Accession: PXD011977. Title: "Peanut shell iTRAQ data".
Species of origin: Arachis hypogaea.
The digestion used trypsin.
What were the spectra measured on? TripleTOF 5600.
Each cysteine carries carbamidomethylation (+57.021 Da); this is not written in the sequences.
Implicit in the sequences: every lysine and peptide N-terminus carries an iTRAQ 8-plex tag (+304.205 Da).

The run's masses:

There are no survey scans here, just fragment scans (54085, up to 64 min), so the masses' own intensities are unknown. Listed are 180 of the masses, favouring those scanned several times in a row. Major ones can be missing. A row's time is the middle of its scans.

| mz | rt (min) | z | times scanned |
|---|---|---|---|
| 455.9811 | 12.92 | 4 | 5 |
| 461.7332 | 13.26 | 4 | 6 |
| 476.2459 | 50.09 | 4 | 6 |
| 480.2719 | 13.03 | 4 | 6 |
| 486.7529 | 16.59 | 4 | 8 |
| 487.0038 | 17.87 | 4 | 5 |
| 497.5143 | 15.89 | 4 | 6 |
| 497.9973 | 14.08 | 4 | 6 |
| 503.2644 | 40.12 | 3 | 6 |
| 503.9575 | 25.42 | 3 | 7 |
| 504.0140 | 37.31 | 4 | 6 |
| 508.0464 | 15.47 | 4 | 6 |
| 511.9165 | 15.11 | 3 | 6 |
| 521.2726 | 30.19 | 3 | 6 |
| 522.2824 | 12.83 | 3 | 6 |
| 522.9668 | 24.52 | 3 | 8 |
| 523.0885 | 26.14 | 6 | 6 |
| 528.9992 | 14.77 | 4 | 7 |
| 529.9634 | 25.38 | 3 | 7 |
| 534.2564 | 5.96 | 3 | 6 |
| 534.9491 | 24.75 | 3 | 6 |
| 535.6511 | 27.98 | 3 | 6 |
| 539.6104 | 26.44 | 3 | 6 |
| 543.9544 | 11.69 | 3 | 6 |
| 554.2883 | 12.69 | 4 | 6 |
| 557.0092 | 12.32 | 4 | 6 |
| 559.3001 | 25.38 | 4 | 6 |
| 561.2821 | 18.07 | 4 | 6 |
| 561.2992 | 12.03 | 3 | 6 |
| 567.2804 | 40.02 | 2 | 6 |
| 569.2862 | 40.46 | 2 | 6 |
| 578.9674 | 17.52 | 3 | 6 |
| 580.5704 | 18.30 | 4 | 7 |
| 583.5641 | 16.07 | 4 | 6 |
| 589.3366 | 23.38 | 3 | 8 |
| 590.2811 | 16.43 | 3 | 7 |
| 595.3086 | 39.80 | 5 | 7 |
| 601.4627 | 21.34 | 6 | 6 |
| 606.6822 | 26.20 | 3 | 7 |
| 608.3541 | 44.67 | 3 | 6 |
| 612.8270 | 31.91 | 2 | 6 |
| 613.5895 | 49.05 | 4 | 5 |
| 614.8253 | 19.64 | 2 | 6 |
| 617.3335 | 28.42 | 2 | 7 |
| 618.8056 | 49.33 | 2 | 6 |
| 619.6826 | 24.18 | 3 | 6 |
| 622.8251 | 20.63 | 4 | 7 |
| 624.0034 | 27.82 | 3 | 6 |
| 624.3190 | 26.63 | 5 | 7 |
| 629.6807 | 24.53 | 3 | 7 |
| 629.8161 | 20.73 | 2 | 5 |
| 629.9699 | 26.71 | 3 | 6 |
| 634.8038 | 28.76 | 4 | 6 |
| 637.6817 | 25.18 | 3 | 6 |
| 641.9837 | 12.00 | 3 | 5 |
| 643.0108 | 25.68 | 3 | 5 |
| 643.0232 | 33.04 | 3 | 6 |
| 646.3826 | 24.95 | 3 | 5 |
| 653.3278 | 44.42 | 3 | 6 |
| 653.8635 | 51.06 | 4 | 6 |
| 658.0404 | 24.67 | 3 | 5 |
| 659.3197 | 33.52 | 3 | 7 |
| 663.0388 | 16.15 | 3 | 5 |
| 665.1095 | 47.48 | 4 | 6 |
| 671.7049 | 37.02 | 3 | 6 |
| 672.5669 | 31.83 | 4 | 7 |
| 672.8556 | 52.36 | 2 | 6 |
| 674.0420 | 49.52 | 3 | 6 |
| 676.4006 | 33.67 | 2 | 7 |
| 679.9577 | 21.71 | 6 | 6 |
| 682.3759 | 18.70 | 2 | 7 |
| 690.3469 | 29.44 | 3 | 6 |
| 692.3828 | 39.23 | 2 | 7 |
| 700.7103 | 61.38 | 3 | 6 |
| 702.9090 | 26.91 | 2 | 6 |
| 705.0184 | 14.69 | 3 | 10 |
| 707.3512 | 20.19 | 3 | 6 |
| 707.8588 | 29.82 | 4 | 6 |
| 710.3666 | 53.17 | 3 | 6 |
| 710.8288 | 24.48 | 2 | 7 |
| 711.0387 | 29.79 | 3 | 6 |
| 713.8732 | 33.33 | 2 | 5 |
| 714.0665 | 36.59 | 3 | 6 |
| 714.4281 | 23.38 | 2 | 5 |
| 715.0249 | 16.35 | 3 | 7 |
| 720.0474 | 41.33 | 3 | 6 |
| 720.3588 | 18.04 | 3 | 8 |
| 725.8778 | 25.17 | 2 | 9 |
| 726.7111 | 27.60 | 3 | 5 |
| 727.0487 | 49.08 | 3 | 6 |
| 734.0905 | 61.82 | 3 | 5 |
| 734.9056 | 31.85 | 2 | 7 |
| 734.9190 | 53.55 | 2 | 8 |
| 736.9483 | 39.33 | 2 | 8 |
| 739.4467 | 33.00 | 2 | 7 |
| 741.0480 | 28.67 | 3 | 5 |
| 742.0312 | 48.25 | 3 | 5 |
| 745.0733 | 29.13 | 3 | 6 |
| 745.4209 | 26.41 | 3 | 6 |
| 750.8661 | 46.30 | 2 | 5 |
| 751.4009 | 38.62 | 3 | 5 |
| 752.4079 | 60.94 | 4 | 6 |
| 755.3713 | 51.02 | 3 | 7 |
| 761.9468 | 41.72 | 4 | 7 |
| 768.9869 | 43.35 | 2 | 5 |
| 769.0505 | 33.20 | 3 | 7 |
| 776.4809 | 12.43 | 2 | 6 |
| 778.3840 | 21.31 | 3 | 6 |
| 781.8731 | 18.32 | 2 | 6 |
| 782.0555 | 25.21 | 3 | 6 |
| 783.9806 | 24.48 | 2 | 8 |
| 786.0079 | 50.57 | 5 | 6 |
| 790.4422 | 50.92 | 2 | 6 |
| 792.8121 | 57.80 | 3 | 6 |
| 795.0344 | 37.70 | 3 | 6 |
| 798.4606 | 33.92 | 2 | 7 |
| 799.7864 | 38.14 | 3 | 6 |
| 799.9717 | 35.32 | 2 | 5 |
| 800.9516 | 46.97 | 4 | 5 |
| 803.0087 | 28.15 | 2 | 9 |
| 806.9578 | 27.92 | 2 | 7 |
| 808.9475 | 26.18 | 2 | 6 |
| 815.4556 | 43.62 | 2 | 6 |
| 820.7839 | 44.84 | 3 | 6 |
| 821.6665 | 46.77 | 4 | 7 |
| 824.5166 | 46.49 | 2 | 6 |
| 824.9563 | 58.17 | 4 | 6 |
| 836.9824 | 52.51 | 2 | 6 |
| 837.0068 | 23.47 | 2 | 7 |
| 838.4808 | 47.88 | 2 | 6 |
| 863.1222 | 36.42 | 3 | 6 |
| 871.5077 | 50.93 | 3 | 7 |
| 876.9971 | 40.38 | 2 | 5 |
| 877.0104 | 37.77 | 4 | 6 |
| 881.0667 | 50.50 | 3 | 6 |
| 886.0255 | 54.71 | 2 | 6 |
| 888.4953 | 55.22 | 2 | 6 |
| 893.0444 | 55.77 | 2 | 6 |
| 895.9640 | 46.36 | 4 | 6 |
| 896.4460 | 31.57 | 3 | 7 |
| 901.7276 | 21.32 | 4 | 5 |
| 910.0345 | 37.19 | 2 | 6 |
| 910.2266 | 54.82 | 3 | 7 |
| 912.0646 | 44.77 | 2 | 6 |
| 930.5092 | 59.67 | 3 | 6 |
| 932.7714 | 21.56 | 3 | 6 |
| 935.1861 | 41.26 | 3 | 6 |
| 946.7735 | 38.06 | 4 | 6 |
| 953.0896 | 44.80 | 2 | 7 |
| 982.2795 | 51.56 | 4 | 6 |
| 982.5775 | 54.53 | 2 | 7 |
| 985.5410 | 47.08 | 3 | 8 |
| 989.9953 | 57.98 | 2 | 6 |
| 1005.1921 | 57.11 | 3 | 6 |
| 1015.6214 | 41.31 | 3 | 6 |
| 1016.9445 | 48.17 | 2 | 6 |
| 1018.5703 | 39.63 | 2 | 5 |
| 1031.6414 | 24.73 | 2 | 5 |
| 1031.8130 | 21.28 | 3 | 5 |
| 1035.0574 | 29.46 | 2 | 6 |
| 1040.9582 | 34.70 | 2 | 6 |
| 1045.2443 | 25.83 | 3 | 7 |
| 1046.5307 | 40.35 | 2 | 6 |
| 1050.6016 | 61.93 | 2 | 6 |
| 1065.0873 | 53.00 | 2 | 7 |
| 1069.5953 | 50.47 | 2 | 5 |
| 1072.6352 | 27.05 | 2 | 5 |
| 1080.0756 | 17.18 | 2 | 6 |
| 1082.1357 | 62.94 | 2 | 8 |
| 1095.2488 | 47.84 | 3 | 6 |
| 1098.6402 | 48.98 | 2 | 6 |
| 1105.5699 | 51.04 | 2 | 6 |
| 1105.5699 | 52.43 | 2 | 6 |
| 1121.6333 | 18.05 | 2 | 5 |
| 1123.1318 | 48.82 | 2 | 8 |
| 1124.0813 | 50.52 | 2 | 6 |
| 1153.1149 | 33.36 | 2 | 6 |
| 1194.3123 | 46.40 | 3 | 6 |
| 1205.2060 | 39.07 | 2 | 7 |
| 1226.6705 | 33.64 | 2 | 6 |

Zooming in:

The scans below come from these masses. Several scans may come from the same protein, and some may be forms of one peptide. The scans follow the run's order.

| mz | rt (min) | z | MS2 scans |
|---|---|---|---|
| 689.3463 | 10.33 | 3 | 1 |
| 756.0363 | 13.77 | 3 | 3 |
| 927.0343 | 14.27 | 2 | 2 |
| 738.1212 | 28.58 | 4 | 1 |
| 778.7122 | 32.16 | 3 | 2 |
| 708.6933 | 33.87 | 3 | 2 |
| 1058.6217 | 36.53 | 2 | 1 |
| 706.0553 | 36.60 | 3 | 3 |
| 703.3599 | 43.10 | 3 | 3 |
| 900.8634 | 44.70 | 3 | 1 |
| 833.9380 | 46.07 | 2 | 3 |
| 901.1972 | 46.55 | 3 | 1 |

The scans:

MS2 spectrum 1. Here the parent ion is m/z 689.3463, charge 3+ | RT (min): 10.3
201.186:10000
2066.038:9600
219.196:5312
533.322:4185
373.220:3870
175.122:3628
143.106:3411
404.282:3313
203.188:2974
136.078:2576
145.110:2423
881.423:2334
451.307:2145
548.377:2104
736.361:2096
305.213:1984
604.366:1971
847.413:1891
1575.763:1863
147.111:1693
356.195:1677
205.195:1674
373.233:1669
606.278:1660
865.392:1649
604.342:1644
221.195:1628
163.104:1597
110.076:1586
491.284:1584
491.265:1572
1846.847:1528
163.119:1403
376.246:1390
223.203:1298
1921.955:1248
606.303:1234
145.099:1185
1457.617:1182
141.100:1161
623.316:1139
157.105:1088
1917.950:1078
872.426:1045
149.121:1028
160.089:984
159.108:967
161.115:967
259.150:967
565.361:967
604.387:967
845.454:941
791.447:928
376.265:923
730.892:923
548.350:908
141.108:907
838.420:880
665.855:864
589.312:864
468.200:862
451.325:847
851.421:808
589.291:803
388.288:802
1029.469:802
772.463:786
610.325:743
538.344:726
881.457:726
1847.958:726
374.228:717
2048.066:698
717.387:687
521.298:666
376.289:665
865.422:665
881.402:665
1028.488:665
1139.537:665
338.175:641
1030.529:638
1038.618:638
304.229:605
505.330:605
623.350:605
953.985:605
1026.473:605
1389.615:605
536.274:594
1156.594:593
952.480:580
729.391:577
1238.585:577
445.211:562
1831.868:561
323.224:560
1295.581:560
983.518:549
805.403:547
Fragment matches:
mz,ion
175.12,y1 +R
373.22,y3 +PT
589.29,y5 +SE
736.36,y6 +F
865.39,y7 +E
1028.49,y8 +Y
730.89,y9^2 +K
376.25,b1 +A
491.28,b2 +D
606.30,b3 +D
1038.62,b4 +K
665.86,b6^2 +YE
356.20,y3-NH3
838.42,b9-H2O^2
136.08,imm(Y)
305.21,tag ion
Interpretation: ADDKYEFSEPTR
How sure: secure, 99%

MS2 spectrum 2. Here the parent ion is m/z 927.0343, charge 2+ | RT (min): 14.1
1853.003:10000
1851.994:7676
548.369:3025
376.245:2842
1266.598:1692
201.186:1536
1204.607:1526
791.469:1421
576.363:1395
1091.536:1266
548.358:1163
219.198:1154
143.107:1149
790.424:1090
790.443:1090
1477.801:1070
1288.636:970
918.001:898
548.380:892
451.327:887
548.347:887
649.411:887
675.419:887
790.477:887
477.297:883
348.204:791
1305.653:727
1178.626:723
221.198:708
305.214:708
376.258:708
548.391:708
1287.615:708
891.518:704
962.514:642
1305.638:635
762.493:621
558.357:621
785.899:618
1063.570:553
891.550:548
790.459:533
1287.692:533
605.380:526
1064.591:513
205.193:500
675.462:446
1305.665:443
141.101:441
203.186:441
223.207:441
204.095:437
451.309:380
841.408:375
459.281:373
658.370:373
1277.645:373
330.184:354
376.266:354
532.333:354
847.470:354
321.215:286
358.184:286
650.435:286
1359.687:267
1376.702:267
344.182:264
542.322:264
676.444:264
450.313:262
Fragment matches:
mz,ion
451.33,y1 +K
548.37,y2 +P
649.41,y3 +T
762.49,y4 +L
891.55,y5 +E
1178.63,y8 +DGD
1477.80,y11 +TVV
376.25,b1 +A
477.30,b2 +T
576.36,b3 +V
790.46,b5 +VD
847.47,b6 +G
962.51,b7 +D
1091.54,b8 +E
1305.67,b10 +LT
459.28,b2-H2O
558.36,b3-H2O
1287.69,b10-H2O
344.18,internal ELT
305.21,tag ion
Interpretation: ATVVDGDELTPK
How sure: secure, 99%

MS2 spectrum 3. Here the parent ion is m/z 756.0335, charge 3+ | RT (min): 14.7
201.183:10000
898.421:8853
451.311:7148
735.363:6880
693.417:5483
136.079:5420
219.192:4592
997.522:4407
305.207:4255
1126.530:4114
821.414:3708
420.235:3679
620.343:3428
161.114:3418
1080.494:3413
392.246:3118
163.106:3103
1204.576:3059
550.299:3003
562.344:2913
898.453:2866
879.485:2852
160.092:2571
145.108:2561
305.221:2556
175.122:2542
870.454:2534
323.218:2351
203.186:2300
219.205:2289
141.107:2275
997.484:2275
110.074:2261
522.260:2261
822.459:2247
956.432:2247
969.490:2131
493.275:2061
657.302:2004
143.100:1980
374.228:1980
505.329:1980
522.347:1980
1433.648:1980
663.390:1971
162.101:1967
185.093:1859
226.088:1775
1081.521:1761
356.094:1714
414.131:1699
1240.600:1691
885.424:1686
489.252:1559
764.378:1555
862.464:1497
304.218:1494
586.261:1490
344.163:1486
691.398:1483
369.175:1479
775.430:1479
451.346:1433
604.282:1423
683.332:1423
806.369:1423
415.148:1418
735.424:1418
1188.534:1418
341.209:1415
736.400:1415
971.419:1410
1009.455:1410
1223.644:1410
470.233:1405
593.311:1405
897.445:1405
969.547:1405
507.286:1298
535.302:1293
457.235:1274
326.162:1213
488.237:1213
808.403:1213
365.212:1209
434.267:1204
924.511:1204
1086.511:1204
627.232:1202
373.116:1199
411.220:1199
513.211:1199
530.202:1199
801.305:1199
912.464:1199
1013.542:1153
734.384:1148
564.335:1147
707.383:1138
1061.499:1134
Fragment matches:
mz,ion
451.31,y1 +K
693.42,y3 +NQ
822.46,y4 +E
879.49,y5 +G
392.25,b1 +S
505.33,b2 +L
898.45,b5 +DDY
997.52,b6 +V
1240.60,b8 +EN
562.34,y2-NH3
862.46,y5-NH3
870.45,a5
Interpretation: SLDDYVENM(+15.99)GENQK
How sure: secure, 99%

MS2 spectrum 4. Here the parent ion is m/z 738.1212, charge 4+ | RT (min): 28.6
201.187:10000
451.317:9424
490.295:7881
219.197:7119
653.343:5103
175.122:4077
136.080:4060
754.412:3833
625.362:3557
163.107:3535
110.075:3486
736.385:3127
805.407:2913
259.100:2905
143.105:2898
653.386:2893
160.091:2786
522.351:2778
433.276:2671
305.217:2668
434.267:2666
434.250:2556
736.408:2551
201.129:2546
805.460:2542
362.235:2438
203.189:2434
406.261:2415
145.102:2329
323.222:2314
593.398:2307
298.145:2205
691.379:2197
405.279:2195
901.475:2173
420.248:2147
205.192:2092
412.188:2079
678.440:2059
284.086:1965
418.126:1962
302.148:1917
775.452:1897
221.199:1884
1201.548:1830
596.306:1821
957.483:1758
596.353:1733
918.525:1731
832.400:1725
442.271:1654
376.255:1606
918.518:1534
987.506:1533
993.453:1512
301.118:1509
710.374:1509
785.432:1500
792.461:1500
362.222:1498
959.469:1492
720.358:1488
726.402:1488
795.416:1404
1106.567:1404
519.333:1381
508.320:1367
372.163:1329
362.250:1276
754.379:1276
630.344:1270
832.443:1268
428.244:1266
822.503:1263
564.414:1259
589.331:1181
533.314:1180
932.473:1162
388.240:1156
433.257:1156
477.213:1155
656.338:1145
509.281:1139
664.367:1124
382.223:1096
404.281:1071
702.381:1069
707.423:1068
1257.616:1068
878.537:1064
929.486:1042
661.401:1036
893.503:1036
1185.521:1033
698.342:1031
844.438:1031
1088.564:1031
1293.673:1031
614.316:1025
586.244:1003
Fragment matches:
mz,ion
451.32,y1 +K
678.44,y3 +NL
382.22,y7^3
710.37,y9^2 +QF
932.47,y13^2
362.24,b1 +G
433.28,b2 +A
490.30,b3 +G
653.34,b4 +Y
754.41,b5 +T
901.48,b6 +F
775.45,y4-NH3
388.24,y4-NH3^2
987.51,y14-H2O^2
736.39,b5-H2O
405.28,a2
625.36,a4
412.19,internal YTF
Interpretation: GAGYTFGQDISEQFNHTNNLK
How sure: secure, 99%

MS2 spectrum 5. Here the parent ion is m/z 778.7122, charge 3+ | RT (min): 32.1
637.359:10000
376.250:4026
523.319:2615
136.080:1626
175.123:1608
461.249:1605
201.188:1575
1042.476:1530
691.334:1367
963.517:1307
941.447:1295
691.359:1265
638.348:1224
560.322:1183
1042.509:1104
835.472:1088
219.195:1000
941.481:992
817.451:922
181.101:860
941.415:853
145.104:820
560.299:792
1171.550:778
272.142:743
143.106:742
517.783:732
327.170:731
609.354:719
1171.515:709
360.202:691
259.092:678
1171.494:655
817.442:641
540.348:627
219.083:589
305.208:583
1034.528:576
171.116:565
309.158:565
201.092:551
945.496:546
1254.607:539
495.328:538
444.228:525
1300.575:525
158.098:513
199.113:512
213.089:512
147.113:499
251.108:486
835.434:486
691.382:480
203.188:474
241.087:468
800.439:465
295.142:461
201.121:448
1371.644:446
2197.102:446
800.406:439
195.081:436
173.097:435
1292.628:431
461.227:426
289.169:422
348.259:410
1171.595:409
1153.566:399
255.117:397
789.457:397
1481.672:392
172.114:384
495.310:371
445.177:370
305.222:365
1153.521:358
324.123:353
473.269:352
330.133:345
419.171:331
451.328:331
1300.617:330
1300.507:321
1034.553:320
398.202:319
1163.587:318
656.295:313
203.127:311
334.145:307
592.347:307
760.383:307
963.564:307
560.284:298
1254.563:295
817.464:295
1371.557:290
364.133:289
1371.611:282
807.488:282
Fragment matches:
mz,ion
360.20,y3 +ANR
461.25,y4 +T
560.32,y5 +V
691.36,y6 +M
941.45,y8 +YS
1042.51,y9 +T
1171.55,y10 +E
1300.58,y11 +E
1371.61,y12 +A
376.25,b1 +A
523.32,b2 +F
637.36,b3 +N
835.47,b5 +PT
963.52,b6 +Q
1034.55,b7 +A
1163.59,b8 +E
1292.63,b9 +E
444.23,y4-NH3
272.14,y5-NH3^2
760.38,y7-H2O
1153.52,y10-H2O
1481.67,y13-H2O
817.45,b5-H2O
945.50,b6-H2O
348.26,a1
495.33,a2
259.09,internal EE
309.16,internal PTQ-H2O
327.17,internal PTQ
398.20,internal PTQA
Interpretation: AFNPTQAEETYSMVTANR
How sure: secure, 99%

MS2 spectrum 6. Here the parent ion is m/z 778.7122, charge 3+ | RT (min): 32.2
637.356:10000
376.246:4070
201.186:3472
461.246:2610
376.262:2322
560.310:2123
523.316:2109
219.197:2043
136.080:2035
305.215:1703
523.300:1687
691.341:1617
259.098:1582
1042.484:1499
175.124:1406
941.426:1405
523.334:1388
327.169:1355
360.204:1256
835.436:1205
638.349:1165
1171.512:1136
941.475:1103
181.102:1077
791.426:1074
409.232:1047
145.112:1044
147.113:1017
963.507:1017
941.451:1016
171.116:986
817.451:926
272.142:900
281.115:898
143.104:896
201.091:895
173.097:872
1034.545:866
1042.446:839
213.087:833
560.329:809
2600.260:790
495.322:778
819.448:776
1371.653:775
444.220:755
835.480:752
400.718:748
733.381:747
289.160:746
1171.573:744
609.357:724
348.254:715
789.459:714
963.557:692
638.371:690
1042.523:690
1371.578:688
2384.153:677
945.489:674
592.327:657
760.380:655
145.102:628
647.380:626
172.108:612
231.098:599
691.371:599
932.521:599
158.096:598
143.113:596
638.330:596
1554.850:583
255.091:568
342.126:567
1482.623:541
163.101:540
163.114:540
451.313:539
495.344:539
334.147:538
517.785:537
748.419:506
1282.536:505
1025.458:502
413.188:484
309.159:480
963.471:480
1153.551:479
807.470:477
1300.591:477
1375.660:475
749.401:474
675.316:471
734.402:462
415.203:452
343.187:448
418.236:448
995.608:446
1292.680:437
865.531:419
Same precursor as scan 5 and at about the same time. The peaks in common include that scan's b3, b6, b7, y3, y4, y5, y8 and y11.
Fragment matches:
mz,ion
289.16,y2 +NR
360.20,y3 +A
461.25,y4 +T
560.31,y5 +V
691.34,y6 +M
941.45,y8 +YS
1042.48,y9 +T
1171.51,y10 +E
1300.59,y11 +E
376.25,b1 +A
523.32,b2 +F
637.36,b3 +N
734.40,b4 +P
963.51,b6 +TQ
1034.55,b7 +A
444.22,y4-NH3
272.14,y5-NH3^2
760.38,y7-H2O
1025.46,y9-NH3
1153.55,y10-H2O
1482.62,y13-NH3
817.45,b5-H2O
945.49,b6-H2O
1375.66,b10-H2O
348.25,a1
495.32,a2
609.36,a3
Interpretation: AFNPTQAEETYSMVTANR
How sure: secure, 99%

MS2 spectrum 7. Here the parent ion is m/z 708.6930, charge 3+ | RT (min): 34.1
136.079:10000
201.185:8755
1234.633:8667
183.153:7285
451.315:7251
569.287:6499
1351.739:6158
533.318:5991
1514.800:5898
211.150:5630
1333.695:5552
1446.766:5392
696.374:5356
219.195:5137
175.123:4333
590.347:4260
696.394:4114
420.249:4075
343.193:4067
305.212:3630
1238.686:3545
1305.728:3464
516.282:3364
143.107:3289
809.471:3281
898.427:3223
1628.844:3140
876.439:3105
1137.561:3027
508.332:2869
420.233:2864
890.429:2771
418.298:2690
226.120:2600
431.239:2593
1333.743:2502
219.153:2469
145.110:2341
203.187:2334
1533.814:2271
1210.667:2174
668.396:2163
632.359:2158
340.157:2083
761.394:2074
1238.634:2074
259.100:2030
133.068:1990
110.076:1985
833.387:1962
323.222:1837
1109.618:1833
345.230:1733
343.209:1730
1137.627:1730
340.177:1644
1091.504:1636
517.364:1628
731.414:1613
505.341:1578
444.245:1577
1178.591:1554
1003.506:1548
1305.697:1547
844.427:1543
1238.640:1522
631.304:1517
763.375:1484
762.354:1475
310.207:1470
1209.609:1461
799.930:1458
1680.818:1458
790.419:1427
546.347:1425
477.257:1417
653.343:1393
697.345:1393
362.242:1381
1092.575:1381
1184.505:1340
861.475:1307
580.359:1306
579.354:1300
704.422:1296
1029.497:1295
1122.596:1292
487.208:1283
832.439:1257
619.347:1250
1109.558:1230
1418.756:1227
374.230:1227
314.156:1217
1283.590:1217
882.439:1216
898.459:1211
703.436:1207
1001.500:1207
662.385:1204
Fragment matches:
mz,ion
343.19,y3 +PLN
444.25,y4 +T
590.35,b3 +GID
861.48,b5 +RD
431.24,b5^2
569.29,b7^2 +FE
1234.63,b8 +P
1333.70,b9 +V
1446.77,b10 +L
1533.81,b11 +S
882.44,b13-H2O^2
1305.70,a9
305.21,tag ion
Interpretation: GIDRDFEPVLSM(+15.99)TPLN
How sure: secure, 99%

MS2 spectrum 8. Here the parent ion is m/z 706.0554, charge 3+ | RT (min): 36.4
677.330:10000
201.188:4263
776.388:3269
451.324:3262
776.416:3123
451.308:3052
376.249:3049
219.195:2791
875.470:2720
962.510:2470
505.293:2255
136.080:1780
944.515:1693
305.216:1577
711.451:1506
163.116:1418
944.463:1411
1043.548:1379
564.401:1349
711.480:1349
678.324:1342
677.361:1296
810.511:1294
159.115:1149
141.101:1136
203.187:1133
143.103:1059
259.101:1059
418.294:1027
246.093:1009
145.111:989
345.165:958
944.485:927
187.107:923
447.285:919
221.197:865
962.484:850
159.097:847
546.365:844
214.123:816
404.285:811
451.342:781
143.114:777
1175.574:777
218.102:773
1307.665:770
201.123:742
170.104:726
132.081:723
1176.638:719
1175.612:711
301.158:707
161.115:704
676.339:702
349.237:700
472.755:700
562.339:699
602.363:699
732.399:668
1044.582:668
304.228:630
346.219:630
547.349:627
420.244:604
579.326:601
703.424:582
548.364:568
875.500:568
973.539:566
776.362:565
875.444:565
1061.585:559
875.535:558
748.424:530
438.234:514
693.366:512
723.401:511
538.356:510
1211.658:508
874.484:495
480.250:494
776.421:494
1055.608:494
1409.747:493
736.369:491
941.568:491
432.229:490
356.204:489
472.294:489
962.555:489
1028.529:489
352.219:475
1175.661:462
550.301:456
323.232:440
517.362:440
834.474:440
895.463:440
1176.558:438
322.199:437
Fragment matches:
mz,ion
451.32,y1 +K
564.40,y2 +L
711.48,y3 +F
941.57,y5 +MV
1055.61,y6 +N
376.25,b1 +A
505.29,b2 +E
677.33,b4 +GD
776.42,b5 +V
875.47,b6 +V
962.51,b7 +S
1061.59,b8 +V
1175.61,b9 +N
944.49,b7-H2O
1043.55,b8-H2O
Interpretation: AEGDVVSVNMVFLK
How sure: secure, 99%

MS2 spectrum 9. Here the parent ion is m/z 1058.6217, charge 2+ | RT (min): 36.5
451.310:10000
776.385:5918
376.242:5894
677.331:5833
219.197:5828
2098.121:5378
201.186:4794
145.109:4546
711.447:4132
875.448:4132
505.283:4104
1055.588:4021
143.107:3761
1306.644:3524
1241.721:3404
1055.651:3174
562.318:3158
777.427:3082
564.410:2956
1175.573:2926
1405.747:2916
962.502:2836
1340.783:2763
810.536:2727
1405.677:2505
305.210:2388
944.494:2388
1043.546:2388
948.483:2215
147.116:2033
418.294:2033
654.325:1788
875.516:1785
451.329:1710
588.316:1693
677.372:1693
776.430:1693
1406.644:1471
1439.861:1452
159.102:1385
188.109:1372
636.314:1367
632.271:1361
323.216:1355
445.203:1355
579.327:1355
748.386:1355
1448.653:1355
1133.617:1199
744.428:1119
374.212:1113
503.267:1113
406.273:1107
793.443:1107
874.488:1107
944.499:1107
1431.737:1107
Same neutral mass as scan 8, at another charge and at about the same time. Shared peaks include scan 8's b2, b4, b7 and y2.
Fragment matches:
mz,ion
451.31,y1 +K
564.41,y2 +L
810.54,y4 +VF
1241.72,y8
1340.78,y9 +V
1439.86,y10 +V
505.28,b2 +AE
562.32,b3 +G
677.33,b4 +D
962.50,b7 +VVS
1306.64,b10 +VNM
1405.75,b11 +V
944.50,b7-H2O
305.21,tag ion
Interpretation: AEGDVVSVNMVFLK
How sure: secure, 99%

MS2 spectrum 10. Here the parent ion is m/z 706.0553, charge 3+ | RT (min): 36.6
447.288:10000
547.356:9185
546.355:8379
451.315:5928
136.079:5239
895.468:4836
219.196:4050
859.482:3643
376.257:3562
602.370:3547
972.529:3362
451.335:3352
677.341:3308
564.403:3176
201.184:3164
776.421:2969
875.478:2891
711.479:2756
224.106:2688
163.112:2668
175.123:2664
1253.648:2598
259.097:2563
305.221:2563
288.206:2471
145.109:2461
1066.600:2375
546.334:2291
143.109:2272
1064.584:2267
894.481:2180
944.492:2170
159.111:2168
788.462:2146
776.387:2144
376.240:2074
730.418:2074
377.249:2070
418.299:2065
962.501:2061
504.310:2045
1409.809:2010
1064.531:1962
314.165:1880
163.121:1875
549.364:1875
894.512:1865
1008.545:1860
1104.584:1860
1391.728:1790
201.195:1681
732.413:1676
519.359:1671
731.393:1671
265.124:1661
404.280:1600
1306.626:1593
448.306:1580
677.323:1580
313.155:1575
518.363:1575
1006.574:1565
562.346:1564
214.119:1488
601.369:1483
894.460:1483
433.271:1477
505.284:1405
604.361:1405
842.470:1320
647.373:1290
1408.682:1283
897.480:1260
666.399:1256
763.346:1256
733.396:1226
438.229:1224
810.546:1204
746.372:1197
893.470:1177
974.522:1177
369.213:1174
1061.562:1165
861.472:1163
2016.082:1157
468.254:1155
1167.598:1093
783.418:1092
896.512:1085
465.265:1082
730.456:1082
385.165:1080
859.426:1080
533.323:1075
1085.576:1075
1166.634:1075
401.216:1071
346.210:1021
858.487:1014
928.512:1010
Same precursor as scan 8 and at about the same time. Shared peaks include scan 8's b4, b5, b6, b7, b8, y1, y2 and y3.
Fragment matches:
mz,ion
451.32,y1 +K
564.40,y2 +L
711.48,y3 +F
810.55,y4 +V
376.26,b1 +A
505.28,b2 +E
677.34,b4 +GD
776.42,b5 +V
875.48,b6 +V
962.50,b7 +S
1061.56,b8 +V
944.49,b7-H2O
Interpretation: AEGDVVSVNMVFLK
How sure: probable, 90%

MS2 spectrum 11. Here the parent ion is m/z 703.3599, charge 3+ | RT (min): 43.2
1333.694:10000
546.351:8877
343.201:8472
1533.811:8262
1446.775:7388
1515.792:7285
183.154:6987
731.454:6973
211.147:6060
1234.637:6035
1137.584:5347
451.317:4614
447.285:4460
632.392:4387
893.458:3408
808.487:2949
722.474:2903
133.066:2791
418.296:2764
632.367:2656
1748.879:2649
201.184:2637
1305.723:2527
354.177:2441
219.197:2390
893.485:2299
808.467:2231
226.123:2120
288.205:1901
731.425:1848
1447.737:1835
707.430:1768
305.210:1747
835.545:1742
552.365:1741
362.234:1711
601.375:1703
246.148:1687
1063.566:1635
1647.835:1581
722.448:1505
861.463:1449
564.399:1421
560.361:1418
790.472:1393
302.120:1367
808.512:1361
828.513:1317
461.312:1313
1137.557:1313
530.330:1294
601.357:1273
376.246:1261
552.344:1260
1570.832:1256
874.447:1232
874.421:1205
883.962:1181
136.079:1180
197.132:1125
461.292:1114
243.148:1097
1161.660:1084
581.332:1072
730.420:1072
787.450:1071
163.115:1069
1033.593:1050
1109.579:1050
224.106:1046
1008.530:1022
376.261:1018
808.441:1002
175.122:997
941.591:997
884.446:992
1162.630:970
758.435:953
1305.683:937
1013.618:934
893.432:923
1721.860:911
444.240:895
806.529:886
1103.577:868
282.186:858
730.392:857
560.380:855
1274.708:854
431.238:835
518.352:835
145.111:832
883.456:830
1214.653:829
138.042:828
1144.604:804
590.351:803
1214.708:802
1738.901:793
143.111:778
Relative to scan 7, the neutral mass is about 16.00 Da lighter. The peaks in common include scan 7's b5, b5^2, b8, b9, b10, b11, y3 and y4.
Fragment matches:
mz,ion
246.15,y2 +LN
343.20,y3 +P
444.24,y4 +T
362.23,b1 +G
590.35,b3 +ID
861.46,b5 +RD
431.24,b5^2
1008.53,b6 +F
1137.58,b7 +E
1234.64,b8 +P
1333.69,b9 +V
1446.78,b10 +L
1533.81,b11 +S
883.46,b13^2 +MT
1515.79,b11-H2O
1647.84,b12-NH3
1748.88,b13-NH3
874.45,b13-H2O^2
1109.58,a7
305.21,tag ion
883.96,b13^2 isotope
Interpretation: GIDRDFEPVLSMTPLN
How sure: secure, 99%

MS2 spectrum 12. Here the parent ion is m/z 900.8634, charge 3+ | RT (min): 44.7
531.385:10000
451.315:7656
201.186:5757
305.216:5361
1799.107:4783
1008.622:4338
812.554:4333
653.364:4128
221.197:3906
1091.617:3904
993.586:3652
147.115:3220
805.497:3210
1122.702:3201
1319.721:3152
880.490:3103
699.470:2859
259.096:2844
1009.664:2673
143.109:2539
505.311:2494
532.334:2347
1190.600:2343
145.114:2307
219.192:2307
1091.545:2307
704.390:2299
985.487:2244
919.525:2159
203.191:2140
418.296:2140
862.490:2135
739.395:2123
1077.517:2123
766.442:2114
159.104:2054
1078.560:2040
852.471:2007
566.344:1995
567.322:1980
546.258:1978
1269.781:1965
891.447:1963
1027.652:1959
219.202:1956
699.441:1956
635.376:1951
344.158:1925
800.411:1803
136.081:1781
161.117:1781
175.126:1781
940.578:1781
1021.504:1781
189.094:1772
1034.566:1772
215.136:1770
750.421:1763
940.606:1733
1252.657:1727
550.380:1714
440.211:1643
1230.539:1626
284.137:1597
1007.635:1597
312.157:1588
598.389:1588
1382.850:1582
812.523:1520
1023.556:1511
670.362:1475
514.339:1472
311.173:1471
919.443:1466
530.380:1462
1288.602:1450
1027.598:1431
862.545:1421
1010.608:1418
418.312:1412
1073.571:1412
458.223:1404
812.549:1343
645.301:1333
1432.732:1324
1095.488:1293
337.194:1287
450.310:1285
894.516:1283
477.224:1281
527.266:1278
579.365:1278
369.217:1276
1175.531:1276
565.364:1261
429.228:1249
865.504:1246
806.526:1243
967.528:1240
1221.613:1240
Fragment matches:
mz,ion
451.32,y1 +K
550.38,y2 +V
805.50,y5 +PGT
862.55,y6 +G
418.30,b1 +L
531.39,b2 +I
699.47,b4 +PA
812.55,b5 +I
940.61,b6 +Q
1027.65,b7 +S
1269.78,b9 +IE
1382.85,b10 +I
1073.57,y9-NH3
1010.61,b7-NH3
1122.70,b8-H2O
458.22,internal QSIE
Interpretation: LIPAIQSIEIVEGNGGPGTVK
How sure: secure, 99%

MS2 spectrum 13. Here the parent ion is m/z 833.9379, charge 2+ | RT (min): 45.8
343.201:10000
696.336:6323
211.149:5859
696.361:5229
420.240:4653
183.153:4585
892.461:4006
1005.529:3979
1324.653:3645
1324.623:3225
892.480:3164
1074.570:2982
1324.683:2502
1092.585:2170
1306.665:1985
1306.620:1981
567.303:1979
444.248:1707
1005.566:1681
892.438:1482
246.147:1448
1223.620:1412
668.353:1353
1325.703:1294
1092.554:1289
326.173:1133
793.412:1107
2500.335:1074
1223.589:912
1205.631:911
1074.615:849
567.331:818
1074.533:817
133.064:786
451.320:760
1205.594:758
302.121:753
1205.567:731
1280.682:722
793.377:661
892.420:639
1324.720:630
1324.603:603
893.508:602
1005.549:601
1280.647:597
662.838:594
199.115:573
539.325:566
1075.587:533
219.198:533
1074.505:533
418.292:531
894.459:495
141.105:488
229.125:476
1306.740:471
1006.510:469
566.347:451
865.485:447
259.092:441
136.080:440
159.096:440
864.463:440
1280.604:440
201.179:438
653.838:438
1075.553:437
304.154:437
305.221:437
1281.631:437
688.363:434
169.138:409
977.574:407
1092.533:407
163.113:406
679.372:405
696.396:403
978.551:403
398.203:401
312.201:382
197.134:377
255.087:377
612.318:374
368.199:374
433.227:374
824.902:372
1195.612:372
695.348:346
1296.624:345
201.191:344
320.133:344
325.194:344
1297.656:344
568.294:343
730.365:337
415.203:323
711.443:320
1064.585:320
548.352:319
Against scan 11, this peptide measures about 441.20 Da lighter. Shared peaks include scan 11's y2, y3 and y4. Moved by the same mass: that scan's b9 to 892.48 (b5 here).
Fragment matches:
mz,ion
133.06,y1 +N
246.15,y2 +L
343.20,y3 +P
444.25,y4 +T
420.24,b1 +D
567.30,b2 +F
696.36,b3 +E
793.41,b4 +P
892.48,b5 +V
1005.55,b6 +L
1092.59,b7 +S
1223.62,b8 +M
1324.68,b9 +T
326.17,y3-NH3
1074.57,b7-H2O
1205.63,b8-H2O
1306.67,b9-H2O
539.33,a2
668.35,a3
Interpretation: DFEPVLSMTPLN
How sure: secure, 99%

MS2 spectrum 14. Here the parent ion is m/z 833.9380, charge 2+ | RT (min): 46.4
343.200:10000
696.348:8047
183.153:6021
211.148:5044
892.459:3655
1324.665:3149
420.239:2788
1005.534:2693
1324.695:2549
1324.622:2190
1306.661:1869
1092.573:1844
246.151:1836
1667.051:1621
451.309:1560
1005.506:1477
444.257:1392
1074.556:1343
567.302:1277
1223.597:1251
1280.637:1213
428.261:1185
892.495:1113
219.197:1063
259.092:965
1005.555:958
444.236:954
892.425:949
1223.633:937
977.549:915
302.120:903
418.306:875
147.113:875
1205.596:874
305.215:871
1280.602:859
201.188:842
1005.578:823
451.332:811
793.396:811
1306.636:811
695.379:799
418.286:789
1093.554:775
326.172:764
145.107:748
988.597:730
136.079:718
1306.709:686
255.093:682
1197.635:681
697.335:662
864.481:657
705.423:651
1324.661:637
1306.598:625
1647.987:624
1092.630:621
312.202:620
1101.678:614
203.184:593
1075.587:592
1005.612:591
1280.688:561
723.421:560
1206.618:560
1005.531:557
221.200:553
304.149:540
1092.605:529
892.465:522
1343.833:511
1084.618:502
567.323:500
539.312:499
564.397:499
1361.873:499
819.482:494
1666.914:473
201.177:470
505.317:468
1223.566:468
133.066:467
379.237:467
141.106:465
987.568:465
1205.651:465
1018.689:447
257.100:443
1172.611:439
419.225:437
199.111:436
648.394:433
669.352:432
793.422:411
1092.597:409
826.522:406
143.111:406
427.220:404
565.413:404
The same precursor as scan 13. Recurring here: scan 13's b3, b4, b5, b6, b7, b8, b9 and y3.
Fragment matches:
mz,ion
343.20,y3 +PLN
420.24,b1 +D
567.30,b2 +F
696.35,b3 +E
793.40,b4 +P
892.47,b5 +V
1005.56,b6 +L
1092.60,b7 +S
1223.63,b8 +M
1324.67,b9 +T
326.17,y3-NH3
427.22,y4-NH3
1074.56,b7-H2O
1205.60,b8-H2O
1306.66,b9-H2O
539.31,a2
864.48,a5
Interpretation: DFEPVLSMTPLN
How sure: secure, 99%

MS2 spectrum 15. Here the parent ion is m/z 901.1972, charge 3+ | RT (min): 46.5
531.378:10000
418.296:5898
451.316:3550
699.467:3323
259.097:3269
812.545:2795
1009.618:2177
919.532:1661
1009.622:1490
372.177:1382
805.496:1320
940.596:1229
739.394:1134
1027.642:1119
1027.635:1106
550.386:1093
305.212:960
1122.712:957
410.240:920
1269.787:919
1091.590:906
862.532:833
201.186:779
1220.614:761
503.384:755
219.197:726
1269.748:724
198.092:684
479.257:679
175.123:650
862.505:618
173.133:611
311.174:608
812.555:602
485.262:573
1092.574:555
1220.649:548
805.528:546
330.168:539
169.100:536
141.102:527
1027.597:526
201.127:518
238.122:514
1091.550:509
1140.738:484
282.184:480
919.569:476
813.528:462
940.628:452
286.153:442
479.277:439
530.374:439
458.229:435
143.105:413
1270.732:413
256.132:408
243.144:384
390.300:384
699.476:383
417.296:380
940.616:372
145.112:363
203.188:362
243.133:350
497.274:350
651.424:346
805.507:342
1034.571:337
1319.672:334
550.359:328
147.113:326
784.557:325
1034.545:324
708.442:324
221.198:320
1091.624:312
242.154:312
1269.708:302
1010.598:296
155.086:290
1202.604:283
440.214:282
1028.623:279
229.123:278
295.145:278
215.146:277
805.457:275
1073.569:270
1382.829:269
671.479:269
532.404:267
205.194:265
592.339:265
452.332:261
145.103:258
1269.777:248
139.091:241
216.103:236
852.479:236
Compared with scan 12, the neutral mass is about 1.00 Da heavier. The peaks in common include that scan's b6, b7, b9, b10, y1, y2, y5 and y6.
Fragment matches:
mz,ion
451.32,y1 +K
550.39,y2 +V
651.42,y3 +T
708.44,y4 +G
805.51,y5 +P
862.53,y6 +G
919.57,y7 +G
1034.57,y8 +N(+0.98)
1091.59,y9 +G
1220.65,y10 +E
418.30,b1 +L
531.38,b2 +I
699.47,b4 +PA
812.56,b5 +I
940.62,b6 +Q
1027.64,b7 +S
1140.74,b8 +I
1269.78,b9 +E
1382.83,b10 +I
1073.57,y9-H2O
1009.62,b7-H2O
1122.71,b8-H2O
390.30,a1
503.38,a2
671.48,a4
784.56,a5
243.13,internal IE
330.17,internal SIE
410.24,internal PAIQ
497.27,internal PAIQS
305.21,tag ion
Interpretation: LIPAIQSIEIVEGN(+0.98)GGPGTVK
How sure: probable, 90%

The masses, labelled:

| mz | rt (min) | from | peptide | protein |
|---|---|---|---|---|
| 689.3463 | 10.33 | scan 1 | ADDKYEFSEPTR | Histidine kinase/HSP90-like ATPase domain-containing protein (A0A444Z3X1) |
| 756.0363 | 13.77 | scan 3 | SLDDYVENM(+15.99)GENQK | Histidine kinase/HSP90-like ATPase domain-containing protein (A0A444Z3X1) |
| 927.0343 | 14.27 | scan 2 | ATVVDGDELTPK | Ara h 8 allergen isoform (B0YIU5) |
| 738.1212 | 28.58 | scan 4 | GAGYTFGQDISEQFNHTNNLK | Serine/threonine-protein phosphatase (A0A445AAU9) |
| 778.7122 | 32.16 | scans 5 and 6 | AFNPTQAEETYSMVTANR | Photosystem II D2 protein (A0A6B9V8M8) |
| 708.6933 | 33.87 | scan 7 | GIDRDFEPVLSM(+15.99)TPLN | Photosystem II D2 protein (A0A6B9V8M8) |
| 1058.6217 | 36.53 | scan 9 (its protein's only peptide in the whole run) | AEGDVVSVNMVFLK | N-acyl-aliphatic-L-amino acid amidohydrolase (A0A445DF26) (rests on one peptide) |
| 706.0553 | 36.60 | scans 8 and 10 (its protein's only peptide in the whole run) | AEGDVVSVNMVFLK | N-acyl-aliphatic-L-amino acid amidohydrolase (A0A445DF26) (rests on one peptide) |
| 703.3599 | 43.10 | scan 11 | GIDRDFEPVLSMTPLN | Photosystem II D2 protein (A0A6B9V8M8) |
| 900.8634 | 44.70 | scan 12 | LIPAIQSIEIVEGNGGPGTVK | Ara h 8 allergen isoform (B0YIU5) |
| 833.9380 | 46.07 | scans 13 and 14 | DFEPVLSMTPLN | Photosystem II D2 protein (A0A6B9V8M8) |
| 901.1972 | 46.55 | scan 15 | LIPAIQSIEIVEGN(+0.98)GGPGTVK | Ara h 8 allergen isoform (B0YIU5) |

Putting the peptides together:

- Scans 1 and 3: 2 peptides of Histidine kinase/HSP90-like ATPase domain-containing protein (Ahy_B05g076766, A0A444Z3X1). These scans cover residues 268-279 and 532-545 of its 800 residues.
- Scans 2, 12 and 15: 2 peptides of Ara h 8 allergen isoform (Ahy_Scaffold6g108211, B0YIU5). These scans cover residues 22-54 of its 153 residues.
- Scans 5, 6, 7, 11, 13 and 14: 3 peptides of Photosystem II D2 protein (DS421_19g655850, A0A6B9V8M8). These scans cover residues 235-252 and 671-686 of its 686 residues.